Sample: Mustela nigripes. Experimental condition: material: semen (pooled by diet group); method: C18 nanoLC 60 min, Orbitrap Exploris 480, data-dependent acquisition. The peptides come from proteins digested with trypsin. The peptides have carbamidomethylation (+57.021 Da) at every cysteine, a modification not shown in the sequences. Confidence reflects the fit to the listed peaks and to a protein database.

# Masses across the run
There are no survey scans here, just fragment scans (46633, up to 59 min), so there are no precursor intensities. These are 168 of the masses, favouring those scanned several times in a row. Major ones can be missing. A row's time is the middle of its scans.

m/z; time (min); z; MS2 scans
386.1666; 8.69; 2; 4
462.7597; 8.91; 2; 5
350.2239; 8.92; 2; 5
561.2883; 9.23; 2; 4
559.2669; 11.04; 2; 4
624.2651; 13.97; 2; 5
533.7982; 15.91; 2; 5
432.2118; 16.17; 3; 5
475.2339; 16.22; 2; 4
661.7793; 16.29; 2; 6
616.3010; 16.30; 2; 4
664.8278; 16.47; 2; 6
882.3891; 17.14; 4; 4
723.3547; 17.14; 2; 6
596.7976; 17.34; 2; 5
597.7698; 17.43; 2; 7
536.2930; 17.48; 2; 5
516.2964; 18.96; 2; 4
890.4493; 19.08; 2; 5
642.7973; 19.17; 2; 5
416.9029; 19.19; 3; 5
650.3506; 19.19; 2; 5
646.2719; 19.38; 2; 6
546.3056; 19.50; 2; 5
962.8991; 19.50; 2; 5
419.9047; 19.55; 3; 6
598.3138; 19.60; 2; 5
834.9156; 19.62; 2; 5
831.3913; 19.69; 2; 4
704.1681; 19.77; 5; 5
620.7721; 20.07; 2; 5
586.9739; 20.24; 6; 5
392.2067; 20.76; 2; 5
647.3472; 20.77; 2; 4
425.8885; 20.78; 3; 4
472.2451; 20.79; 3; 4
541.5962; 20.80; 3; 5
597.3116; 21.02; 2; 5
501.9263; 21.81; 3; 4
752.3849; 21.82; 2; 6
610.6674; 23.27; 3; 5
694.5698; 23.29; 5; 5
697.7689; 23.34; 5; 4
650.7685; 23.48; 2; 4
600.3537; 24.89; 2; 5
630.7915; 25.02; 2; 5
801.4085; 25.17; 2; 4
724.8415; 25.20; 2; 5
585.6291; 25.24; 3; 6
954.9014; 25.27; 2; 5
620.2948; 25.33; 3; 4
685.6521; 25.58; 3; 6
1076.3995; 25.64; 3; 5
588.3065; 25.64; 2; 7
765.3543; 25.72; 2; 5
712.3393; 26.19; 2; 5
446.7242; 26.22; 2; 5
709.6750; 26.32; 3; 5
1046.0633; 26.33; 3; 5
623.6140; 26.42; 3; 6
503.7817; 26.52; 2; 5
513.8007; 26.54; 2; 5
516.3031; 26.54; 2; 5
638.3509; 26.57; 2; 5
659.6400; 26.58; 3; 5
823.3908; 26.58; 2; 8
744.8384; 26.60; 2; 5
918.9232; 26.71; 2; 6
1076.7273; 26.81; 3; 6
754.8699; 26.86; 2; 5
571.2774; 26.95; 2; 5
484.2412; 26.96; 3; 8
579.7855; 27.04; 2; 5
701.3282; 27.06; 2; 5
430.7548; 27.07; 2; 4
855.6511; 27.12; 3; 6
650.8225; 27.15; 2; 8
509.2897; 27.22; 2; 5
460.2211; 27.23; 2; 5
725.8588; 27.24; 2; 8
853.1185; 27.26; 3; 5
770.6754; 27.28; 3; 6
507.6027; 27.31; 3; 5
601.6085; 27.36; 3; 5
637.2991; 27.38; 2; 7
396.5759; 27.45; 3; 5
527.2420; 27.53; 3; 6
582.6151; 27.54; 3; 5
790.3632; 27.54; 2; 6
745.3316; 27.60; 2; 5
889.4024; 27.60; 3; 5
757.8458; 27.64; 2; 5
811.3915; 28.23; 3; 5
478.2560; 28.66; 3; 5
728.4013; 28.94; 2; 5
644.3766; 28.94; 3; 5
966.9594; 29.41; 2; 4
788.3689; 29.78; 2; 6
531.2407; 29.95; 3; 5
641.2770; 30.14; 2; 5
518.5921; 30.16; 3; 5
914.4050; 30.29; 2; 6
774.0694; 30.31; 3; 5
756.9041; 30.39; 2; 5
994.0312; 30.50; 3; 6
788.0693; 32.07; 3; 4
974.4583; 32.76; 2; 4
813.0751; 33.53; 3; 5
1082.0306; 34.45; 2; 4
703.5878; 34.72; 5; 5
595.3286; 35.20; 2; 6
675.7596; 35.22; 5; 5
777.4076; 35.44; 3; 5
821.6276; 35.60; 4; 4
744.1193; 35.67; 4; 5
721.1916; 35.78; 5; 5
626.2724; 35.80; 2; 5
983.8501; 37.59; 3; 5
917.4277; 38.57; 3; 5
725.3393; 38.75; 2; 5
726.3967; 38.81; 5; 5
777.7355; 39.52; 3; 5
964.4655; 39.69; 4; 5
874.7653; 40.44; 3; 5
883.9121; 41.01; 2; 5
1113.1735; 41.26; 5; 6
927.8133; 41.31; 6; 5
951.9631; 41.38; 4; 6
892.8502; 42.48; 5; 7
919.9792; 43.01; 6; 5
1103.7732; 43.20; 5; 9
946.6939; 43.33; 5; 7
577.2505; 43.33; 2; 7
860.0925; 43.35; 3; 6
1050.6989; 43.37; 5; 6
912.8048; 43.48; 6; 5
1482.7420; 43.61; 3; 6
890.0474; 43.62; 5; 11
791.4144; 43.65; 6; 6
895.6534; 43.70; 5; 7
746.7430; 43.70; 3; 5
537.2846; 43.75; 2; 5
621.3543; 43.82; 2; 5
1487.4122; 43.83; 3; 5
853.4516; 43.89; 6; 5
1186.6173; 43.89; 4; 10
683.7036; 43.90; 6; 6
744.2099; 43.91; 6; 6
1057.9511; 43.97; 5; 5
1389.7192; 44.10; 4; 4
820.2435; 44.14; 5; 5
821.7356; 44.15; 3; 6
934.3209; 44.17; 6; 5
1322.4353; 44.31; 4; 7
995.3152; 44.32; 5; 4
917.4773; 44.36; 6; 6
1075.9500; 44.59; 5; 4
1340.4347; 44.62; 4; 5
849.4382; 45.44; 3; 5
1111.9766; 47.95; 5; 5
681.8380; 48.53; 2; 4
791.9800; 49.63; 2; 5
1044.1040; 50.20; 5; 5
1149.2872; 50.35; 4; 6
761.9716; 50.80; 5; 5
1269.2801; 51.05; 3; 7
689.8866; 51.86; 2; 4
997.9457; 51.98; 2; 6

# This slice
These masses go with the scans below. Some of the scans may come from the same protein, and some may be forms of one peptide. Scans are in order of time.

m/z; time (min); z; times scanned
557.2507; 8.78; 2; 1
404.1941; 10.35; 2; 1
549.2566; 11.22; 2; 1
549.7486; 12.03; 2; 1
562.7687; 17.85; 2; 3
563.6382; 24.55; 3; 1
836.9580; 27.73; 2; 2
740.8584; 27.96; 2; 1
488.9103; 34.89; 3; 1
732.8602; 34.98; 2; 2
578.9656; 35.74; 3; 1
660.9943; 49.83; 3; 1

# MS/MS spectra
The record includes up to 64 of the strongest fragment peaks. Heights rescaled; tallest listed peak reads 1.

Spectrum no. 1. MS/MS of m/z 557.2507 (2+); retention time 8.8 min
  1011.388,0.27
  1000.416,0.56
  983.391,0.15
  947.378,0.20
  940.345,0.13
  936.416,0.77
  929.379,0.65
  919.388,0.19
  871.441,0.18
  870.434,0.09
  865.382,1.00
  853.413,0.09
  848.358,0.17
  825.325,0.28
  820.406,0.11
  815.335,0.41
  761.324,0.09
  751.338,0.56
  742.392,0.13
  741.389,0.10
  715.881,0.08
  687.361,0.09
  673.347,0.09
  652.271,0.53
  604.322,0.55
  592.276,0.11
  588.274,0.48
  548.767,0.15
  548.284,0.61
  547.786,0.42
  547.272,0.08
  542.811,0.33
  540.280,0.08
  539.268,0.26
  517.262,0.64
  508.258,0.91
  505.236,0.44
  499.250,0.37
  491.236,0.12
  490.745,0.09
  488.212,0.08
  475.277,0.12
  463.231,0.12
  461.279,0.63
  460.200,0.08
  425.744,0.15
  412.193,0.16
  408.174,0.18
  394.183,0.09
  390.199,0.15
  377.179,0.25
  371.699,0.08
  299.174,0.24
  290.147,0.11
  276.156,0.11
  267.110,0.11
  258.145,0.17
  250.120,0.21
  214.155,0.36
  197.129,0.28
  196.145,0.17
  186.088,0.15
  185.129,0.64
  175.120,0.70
Identified fragments: 175.120 -> y1, 290.147 -> y2, 377.179 -> y3, 505.236 -> y4, 652.271 -> y5, 815.335 -> y6, 408.174 -> y6^2, 929.379 -> y7, 1000.416 -> y8, 185.129 -> b2, 299.174 -> b3, 488.212 -> y4-NH3, 588.274 -> y5-CH4SO, 751.338 -> y6-CH4SO, 865.382 -> y7-CH4SO, 936.416 -> y8-CH4SO, 983.391 -> y8-NH3
Proposed peptide: IANYM[+15.9949]QSDR
Confidence in the match: 0.99

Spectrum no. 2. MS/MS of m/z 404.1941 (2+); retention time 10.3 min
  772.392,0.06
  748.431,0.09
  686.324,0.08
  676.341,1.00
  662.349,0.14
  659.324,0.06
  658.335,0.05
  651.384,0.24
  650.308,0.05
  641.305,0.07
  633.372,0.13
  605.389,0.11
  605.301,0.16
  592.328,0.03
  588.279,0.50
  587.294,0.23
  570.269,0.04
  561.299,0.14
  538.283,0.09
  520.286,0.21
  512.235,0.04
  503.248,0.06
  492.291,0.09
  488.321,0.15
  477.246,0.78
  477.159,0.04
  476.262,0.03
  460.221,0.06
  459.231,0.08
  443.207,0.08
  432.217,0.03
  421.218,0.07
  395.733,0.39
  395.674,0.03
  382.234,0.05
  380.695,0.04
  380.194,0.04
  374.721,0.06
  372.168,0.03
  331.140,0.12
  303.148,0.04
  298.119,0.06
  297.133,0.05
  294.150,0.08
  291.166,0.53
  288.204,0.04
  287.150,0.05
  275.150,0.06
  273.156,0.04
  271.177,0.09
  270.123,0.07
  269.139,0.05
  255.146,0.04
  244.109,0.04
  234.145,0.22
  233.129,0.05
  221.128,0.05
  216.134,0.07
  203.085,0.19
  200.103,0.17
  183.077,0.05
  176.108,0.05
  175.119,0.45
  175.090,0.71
Identified fragments: 234.145 -> y2, 291.166 -> y3, 477.246 -> y4, 605.301 -> y5, 676.341 -> y6, 203.085 -> b2, 331.140 -> b3, 216.134 -> y2-H2O, 273.156 -> y3-H2O, 459.231 -> y4-H2O, 460.221 -> y4-NH3, 587.294 -> y5-H2O, 588.279 -> y5-NH3, 294.150 -> y5-H2O^2, 658.335 -> y6-H2O, 175.090 -> a2, 303.148 -> a3, 200.103 -> internal AQ, 244.109 -> internal WG, 372.168 -> internal QWG, 443.207 -> internal AQWG
Proposed peptide: MAQWGSK
Confidence in the match: 0.99

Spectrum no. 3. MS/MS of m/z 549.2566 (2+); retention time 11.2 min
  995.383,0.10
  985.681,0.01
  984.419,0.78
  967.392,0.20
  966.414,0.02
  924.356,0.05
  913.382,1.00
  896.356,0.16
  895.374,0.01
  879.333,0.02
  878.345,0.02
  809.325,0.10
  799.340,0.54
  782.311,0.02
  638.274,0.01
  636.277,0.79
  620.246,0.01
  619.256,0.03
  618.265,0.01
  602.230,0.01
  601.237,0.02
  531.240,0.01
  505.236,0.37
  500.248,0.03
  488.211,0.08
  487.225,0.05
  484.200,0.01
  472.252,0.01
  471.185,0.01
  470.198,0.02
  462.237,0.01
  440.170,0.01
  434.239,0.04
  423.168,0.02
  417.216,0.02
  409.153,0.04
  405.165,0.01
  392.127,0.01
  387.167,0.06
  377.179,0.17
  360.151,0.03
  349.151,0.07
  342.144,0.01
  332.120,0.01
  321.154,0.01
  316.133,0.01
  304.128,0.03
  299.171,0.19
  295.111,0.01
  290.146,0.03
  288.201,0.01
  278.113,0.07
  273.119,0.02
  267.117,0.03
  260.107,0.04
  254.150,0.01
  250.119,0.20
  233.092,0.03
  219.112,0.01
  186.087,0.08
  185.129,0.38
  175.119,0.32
Against scan 1, this peptide measures about 15.99 Da lighter. The peaks in common include scan 1's b2, b3, y1, y2, y3 and y4. Shifted by that mass: that scan's y5 to 636.277, y6 to 799.340, y7 to 913.382, y8 to 984.419.
Identified fragments: 175.119 -> y1, 290.146 -> y2, 377.179 -> y3, 505.236 -> y4, 636.277 -> y5, 799.340 -> y6, 913.382 -> y7, 984.419 -> y8, 185.129 -> b2, 299.171 -> b3, 462.237 -> b4, 273.119 -> y2-NH3, 360.151 -> y3-NH3, 487.225 -> y4-H2O, 488.211 -> y4-NH3, 618.265 -> y5-H2O, 619.256 -> y5-NH3, 782.311 -> y6-NH3, 895.374 -> y7-H2O, 896.356 -> y7-NH3, 966.414 -> y8-H2O, 967.392 -> y8-NH3, 484.200 -> y8-NH3^2, 434.239 -> a4, 186.087 -> internal AN, 250.119 -> internal NY-CO, 260.107 -> internal MQ, 267.117 -> internal YM-CO, 278.113 -> internal NY, 295.111 -> internal YM, 349.151 -> internal ANY, 409.153 -> internal NYM, 423.168 -> internal YMQ
Proposed peptide: IANYMQSDR
Confidence in the match: 0.99

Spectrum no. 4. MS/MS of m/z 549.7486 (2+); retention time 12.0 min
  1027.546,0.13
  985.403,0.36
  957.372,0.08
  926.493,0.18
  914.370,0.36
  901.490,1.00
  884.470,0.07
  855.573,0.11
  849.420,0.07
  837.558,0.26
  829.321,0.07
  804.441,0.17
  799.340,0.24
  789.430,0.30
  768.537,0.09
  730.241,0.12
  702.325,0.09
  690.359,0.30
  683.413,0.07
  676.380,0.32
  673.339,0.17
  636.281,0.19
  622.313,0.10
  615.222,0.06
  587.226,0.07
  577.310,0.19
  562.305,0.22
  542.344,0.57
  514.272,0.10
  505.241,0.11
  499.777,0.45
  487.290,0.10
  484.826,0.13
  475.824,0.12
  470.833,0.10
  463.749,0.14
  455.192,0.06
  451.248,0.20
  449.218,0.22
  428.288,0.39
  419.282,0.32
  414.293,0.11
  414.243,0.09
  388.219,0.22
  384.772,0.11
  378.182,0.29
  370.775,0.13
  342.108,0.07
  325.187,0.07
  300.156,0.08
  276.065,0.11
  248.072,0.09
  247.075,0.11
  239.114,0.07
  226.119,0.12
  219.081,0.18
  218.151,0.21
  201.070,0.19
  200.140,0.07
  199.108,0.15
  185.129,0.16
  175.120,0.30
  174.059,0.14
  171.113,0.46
Relative to scan 3, the neutral mass is about 0.98 Da heavier. The peaks in common include scan 3's b2, y1, y4, y5 and y6. Moved by the same mass: that scan's b3 to 300.156, y7 to 914.370, y8 to 985.403.
Identified fragments: 175.120 -> y1, 505.241 -> y4, 636.281 -> y5, 799.340 -> y6, 914.370 -> y7, 985.403 -> y8, 185.129 -> b2, 300.156 -> b3
Proposed peptide: IAN[+0.9840]YMQSDR
Confidence in the match: 0.99

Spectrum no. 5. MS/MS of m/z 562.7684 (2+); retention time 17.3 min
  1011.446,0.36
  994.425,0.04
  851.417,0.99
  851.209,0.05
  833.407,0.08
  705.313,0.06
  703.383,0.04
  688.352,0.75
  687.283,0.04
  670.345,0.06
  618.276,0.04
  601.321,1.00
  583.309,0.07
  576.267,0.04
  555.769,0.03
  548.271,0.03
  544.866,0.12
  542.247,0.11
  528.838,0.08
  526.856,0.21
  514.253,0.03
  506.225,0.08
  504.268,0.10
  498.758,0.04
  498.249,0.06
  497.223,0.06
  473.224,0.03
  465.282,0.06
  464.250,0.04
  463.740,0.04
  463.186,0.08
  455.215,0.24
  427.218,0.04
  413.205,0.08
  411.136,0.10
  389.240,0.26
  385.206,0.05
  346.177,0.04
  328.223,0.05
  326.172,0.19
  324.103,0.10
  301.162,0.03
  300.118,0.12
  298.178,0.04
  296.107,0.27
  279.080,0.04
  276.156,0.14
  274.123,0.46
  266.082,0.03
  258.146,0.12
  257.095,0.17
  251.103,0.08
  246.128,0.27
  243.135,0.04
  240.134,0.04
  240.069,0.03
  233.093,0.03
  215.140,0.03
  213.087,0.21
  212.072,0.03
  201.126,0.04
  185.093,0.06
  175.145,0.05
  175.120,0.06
Identified fragments: 276.156 -> y2, 389.240 -> y3, 504.268 -> y4, 601.321 -> y5, 301.162 -> y5^2, 688.352 -> y6, 851.417 -> y7, 1011.446 -> y8, 506.225 -> y8^2, 274.123 -> b2, 258.146 -> y2-H2O, 583.309 -> y5-H2O, 670.345 -> y6-H2O, 833.407 -> y7-H2O, 994.425 -> y8-NH3, 497.223 -> y8-H2O^2, 246.128 -> a2, 185.093 -> internal SP, 213.087 -> internal PD, 215.140 -> internal LE-CO, 233.093 -> internal YS-H2O, 243.135 -> internal LE, 251.103 -> internal YS, 296.107 -> internal CY-CO, 300.118 -> internal SPD, 324.103 -> internal CY, 326.172 -> internal PDL, 411.136 -> internal CYS, 413.205 -> internal SPDL, 455.215 -> internal PDLE, 463.186 -> internal YSPD
Proposed peptide: LCYSPDLEK
Confidence in the match: 0.99

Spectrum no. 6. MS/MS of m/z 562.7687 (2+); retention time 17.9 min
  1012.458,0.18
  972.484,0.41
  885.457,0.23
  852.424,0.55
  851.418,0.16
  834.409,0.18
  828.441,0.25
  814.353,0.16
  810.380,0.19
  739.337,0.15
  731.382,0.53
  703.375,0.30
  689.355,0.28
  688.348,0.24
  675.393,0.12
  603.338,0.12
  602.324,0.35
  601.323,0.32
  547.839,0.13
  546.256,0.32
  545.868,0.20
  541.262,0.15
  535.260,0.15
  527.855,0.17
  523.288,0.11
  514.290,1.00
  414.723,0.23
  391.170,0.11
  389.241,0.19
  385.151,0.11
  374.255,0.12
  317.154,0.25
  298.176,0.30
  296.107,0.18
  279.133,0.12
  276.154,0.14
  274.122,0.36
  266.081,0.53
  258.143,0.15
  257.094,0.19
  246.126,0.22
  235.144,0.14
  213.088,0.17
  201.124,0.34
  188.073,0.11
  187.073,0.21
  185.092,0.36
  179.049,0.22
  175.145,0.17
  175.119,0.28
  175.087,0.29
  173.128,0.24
Same precursor as scan 5. Shared peaks include that scan's b2, y2, y3, y5, y6 and y7.
Identified fragments: 276.154 -> y2, 389.241 -> y3, 601.323 -> y5, 688.348 -> y6, 851.418 -> y7, 274.122 -> b2, 258.143 -> y2-H2O, 246.126 -> a2
Proposed peptide: LCYSPDLEK
Confidence in the match: 0.90

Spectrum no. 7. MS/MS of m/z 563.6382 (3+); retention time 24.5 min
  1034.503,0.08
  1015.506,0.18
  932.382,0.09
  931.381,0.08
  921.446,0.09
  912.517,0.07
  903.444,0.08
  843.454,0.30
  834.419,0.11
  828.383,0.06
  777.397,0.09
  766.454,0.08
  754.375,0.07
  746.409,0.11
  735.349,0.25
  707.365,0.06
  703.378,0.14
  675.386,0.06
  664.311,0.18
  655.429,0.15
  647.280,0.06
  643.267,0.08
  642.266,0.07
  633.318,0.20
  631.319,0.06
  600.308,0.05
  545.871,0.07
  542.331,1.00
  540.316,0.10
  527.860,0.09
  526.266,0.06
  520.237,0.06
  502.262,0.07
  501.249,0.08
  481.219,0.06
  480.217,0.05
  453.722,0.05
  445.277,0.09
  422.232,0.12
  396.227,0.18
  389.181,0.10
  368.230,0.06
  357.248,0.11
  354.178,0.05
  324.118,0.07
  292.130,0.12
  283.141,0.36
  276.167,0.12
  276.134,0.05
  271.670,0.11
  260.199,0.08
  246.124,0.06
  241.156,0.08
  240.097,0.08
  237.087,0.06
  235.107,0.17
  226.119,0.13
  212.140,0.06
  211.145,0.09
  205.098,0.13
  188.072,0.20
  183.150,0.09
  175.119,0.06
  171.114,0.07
Identified fragments: 260.199 -> y2, 445.277 -> y4, 542.331 -> y5, 271.670 -> y5^2, 912.517 -> y8, 276.134 -> b2, 501.249 -> b4, 664.311 -> b5, 777.397 -> b6, 453.722 -> b7^2, 1034.503 -> b8, 766.454 -> y7-NH3, 212.140 -> b2-CH4SO, 647.280 -> b5-NH3, 283.141 -> internal PGQ, 389.181 -> internal PQY, 396.227 -> internal QLPG
Proposed peptide: M[+15.9949]KPQYLEQLPGQLK
Confidence in the match: 0.99

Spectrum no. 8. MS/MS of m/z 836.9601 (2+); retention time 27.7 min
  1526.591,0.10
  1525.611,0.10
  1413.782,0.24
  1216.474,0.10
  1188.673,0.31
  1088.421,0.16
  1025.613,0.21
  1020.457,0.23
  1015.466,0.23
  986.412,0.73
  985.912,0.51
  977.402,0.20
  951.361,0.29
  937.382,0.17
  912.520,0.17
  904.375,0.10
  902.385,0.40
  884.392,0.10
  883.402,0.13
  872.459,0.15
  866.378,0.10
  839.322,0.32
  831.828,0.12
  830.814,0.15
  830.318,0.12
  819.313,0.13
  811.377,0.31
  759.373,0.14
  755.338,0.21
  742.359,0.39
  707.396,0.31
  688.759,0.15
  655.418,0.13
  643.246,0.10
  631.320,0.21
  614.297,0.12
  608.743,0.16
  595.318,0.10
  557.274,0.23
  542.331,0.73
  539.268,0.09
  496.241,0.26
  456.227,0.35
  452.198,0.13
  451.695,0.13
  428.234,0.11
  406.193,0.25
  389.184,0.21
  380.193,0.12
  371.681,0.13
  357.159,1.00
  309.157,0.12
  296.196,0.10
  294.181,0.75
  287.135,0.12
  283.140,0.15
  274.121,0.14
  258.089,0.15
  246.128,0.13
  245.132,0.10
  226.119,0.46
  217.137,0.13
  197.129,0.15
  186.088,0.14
Identified fragments: 542.331 -> y5, 655.418 -> y6, 912.520 -> y8, 1025.613 -> y9, 1188.673 -> y10, 1413.782 -> y12, 707.396 -> y12^2
Proposed peptide: MKPQYLEQLPGQLK
Confidence in the match: 0.90
Probably co-isolated: CPVVTGQCLMLNPPNHCETDHQCVSDFK (4+, m/z 836.61): 294.181 -> y2, 357.159 -> b3, 456.227 -> b4, 496.241 -> y4, 614.297 -> b6, 742.359 -> b7, 755.338 -> y6, 883.402 -> y7, 1020.457 -> y8, 1525.611 -> y12

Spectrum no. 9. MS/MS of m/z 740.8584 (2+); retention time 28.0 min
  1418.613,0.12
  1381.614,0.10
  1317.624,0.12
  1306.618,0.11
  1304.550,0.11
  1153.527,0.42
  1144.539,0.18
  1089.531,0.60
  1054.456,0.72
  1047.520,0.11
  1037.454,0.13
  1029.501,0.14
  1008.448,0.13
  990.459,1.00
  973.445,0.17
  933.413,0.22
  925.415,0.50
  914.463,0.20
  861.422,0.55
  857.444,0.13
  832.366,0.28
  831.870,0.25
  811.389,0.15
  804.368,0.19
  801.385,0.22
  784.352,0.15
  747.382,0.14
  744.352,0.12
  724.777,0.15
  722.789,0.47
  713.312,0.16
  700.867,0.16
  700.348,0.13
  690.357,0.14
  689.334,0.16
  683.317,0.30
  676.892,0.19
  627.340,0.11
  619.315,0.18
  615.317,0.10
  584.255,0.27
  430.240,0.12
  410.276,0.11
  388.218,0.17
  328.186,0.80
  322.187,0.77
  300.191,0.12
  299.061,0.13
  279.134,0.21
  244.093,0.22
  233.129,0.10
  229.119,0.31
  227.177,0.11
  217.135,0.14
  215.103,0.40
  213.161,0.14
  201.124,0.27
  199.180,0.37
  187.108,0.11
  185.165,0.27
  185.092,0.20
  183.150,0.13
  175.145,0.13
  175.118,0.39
Identified fragments: 175.118 -> y1, 322.187 -> y2, 584.255 -> y4, 683.317 -> y5, 811.389 -> y6, 925.415 -> y7, 1054.456 -> y8, 1153.527 -> y9, 1381.614 -> y11, 215.103 -> b2, 328.186 -> b3, 1306.618 -> b11, 619.315 -> y5-CH4SO, 747.382 -> y6-CH4SO, 861.422 -> y7-CH4SO, 990.459 -> y8-CH4SO, 1037.454 -> y8-NH3, 1089.531 -> y9-CH4SO, 187.108 -> a2, 300.191 -> a3
Proposed peptide: VDIVENQVM[+15.9949]DFR
Confidence in the match: 0.99
Probably co-isolated: SPWSNKYDPPLEDGAMPSAR (3+, m/z 740.01): 185.092 -> b2, 430.240 -> y4, 689.334 -> y7, 804.368 -> y8, 933.413 -> y9

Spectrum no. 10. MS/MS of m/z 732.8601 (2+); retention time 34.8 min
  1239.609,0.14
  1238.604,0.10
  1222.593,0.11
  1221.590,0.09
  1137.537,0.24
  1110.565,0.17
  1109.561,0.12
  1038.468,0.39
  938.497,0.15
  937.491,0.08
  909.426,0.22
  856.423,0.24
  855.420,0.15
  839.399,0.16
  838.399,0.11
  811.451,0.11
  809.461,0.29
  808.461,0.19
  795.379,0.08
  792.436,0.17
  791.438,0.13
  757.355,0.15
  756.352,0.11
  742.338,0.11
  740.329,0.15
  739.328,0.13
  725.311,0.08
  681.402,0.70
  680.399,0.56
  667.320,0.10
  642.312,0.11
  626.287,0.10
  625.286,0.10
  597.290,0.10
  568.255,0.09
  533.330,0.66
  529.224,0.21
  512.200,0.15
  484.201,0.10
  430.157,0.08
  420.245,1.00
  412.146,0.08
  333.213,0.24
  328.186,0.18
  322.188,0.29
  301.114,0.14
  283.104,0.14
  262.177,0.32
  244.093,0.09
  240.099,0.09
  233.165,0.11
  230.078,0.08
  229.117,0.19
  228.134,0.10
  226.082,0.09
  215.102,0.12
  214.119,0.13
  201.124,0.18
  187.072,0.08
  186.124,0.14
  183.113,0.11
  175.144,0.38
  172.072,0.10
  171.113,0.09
Against scan 9, the neutral mass is about 16.00 Da lighter. Shared peaks include scan 9's b2, b3 and y2. Moved by the same mass: that scan's y4 to 568.255, y5 to 667.320, y6 to 795.379, y7 to 909.426, y8 to 1038.468.
Identified fragments: 322.188 -> y2, 568.255 -> y4, 667.320 -> y5, 795.379 -> y6, 909.426 -> y7, 1038.468 -> y8, 1137.537 -> y9, 215.102 -> b2, 328.186 -> b3
Proposed peptide: VDIVENQVMDFR
Confidence in the match: 0.90

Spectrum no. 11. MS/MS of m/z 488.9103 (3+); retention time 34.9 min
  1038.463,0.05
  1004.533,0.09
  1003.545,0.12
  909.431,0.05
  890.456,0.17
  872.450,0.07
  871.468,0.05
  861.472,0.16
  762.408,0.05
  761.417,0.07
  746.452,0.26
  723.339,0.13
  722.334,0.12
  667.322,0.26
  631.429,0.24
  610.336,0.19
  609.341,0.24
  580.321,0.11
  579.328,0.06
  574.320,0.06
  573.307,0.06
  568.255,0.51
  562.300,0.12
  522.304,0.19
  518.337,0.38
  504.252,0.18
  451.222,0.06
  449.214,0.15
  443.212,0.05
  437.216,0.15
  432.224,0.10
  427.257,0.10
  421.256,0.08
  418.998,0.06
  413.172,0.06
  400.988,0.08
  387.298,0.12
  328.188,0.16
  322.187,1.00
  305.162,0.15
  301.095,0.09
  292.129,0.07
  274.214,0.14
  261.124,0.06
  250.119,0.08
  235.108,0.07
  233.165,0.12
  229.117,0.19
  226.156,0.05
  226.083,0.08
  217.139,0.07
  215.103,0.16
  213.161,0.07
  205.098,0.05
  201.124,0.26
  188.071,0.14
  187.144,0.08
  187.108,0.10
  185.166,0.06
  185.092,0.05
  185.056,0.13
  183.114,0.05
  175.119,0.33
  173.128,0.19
The same neutral mass as scan 10, in a different charge state and at about the same time. The peaks in common include scan 10's b2, b3, y2, y4, y5, y7 and y8.
Identified fragments: 175.119 -> y1, 322.187 -> y2, 437.216 -> y3, 568.255 -> y4, 667.322 -> y5, 909.431 -> y7, 1038.463 -> y8, 215.103 -> b2, 328.188 -> b3, 427.257 -> b4, 305.162 -> y2-NH3, 187.108 -> a2
Proposed peptide: VDIVENQVMDFR
Confidence in the match: 0.99

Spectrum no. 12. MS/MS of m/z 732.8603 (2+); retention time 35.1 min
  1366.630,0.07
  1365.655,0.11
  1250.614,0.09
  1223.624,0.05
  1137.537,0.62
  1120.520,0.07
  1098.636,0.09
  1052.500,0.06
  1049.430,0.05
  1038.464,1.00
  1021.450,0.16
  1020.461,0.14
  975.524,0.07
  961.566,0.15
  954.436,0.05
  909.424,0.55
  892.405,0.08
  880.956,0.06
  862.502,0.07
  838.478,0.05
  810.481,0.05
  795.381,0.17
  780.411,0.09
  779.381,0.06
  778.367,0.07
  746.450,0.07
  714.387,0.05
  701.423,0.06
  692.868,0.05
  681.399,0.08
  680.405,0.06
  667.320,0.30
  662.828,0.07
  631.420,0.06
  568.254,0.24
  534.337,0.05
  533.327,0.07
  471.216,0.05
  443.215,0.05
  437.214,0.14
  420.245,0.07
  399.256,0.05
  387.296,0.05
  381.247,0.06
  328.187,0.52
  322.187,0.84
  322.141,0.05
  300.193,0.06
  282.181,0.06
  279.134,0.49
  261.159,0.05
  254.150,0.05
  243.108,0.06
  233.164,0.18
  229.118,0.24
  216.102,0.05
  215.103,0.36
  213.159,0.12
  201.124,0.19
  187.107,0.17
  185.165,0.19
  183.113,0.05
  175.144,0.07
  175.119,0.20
The same precursor as scan 10 and at about the same time. The peaks in common include that scan's b3, y2, y4, y5, y6, y7, y8 and y9.
Identified fragments: 175.119 -> y1, 322.187 -> y2, 437.214 -> y3, 568.254 -> y4, 667.320 -> y5, 795.381 -> y6, 909.424 -> y7, 1038.464 -> y8, 1137.537 -> y9, 1250.614 -> y10, 1365.655 -> y11, 215.103 -> b2, 328.187 -> b3, 892.405 -> y7-NH3, 1020.461 -> y8-H2O, 187.107 -> a2, 300.193 -> a3, 185.165 -> internal IV-CO, 201.124 -> internal DI-CO, 213.159 -> internal IV, 229.118 -> internal DI, 243.108 -> internal NQ, 471.216 -> internal VENQ
Proposed peptide: VDIVENQVMDFR
Confidence in the match: 0.99

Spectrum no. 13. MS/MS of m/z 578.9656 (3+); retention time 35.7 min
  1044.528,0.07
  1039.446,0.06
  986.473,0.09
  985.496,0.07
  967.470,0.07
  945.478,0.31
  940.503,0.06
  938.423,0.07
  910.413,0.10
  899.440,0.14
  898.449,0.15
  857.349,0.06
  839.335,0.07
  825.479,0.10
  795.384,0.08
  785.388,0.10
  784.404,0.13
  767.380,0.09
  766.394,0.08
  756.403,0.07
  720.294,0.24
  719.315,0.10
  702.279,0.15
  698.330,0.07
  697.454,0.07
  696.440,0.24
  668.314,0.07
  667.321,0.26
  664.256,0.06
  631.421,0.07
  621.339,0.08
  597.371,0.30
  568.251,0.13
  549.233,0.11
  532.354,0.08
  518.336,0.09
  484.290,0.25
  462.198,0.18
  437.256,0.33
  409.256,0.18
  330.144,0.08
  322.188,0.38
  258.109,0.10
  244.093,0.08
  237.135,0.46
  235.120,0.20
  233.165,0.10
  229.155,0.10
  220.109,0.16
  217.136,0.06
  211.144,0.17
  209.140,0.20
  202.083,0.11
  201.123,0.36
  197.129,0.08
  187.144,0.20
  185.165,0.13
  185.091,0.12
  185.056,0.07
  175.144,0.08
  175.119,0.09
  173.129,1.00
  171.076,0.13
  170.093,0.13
Compared with scan 11, the neutral mass is about 270.17 Da heavier. Recurring here: that scan's y1, y2, y4 and y5.
Identified fragments: 175.119 -> y1, 322.188 -> y2, 568.251 -> y4, 667.321 -> y5, 795.384 -> y6, 910.413 -> y7, 1039.446 -> y8, 484.290 -> b4, 597.371 -> b5, 696.440 -> b6, 825.479 -> b7, 940.503 -> b8
Proposed peptide: IRVDIVEN[+0.9840]QVMDFR
Confidence in the match: 0.99

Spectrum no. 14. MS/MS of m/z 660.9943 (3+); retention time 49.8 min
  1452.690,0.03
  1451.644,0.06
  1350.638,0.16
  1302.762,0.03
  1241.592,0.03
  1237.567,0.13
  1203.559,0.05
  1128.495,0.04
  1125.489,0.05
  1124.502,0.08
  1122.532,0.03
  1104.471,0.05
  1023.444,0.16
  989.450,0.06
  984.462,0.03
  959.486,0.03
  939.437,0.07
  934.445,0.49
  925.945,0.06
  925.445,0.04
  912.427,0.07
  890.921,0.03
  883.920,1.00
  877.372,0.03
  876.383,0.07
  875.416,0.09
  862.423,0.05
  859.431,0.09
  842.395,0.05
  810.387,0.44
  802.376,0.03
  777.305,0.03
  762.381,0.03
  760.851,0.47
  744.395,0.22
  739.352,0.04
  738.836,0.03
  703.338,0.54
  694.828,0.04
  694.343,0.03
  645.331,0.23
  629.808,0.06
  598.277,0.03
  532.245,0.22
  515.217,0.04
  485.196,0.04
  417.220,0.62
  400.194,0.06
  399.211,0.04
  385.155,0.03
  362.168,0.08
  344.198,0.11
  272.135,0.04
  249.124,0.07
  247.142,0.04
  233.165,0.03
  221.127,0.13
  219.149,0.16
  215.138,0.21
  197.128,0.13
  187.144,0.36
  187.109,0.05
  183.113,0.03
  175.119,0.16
Identified fragments: 175.119 -> y1, 417.220 -> y3, 532.245 -> y4, 645.331 -> y5, 744.395 -> y6, 859.431 -> y7, 760.851 -> y12^2, 810.387 -> y13^2, 883.920 -> y14^2, 934.445 -> y15^2, 215.138 -> b2, 598.277 -> b5, 959.486 -> b8, 1122.532 -> b9, 1237.567 -> b10, 272.135 -> y2-NH3, 399.211 -> y3-H2O, 400.194 -> y3-NH3, 515.217 -> y4-NH3, 842.395 -> y7-NH3, 875.416 -> y14-NH3^2, 925.445 -> y15-H2O^2, 197.128 -> b2-H2O, 344.198 -> b3-H2O, 187.144 -> a2, 219.149 -> internal FV-CO, 221.127 -> internal TF-CO, 247.142 -> internal FV, 249.124 -> internal TF, 925.945 -> y15-H2O^2 13C
Proposed peptide: LTFVDFLTYDVLDQNR, carrying a sodium ion in place of a proton (+21.982 Da) at an undetermined site
Confidence in the match: 0.90

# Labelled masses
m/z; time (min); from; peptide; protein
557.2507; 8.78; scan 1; IANYM[+15.9949]QSDR; GSTM3
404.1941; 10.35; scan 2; MAQWGSK; GSTM3
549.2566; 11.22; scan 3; IANYMQSDR; GSTM3
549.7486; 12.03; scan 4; IAN[+0.9840]YMQSDR; GSTM3
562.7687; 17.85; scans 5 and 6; LCYSPDLEK; GSTM3
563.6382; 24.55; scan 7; M[+15.9949]KPQYLEQLPGQLK; GSTM3
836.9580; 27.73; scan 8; MKPQYLEQLPGQLK; GSTM3
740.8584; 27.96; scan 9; VDIVENQVM[+15.9949]DFR; GSTM3
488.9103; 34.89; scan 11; VDIVENQVMDFR; GSTM3
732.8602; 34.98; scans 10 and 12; VDIVENQVMDFR; GSTM3
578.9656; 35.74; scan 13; IRVDIVEN[+0.9840]QVMDFR; GSTM3
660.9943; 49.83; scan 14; LTFVDFLTYDVLDQNR, carrying a sodium ion in place of a proton (+21.982 Da) at an undetermined site; GSTM3

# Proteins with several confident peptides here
- Scans 1, 2, 3, 4, 5, 6, 7, 8, 9, 10, 11, 12, 13 and 14: 7 peptides of Glutathione S-transferase (GSTM3, M3XX38, Mustela putorius). These scans cover residues 100-113, 119-141, 158-173, 199-207 and 217-223 of its 226 residues.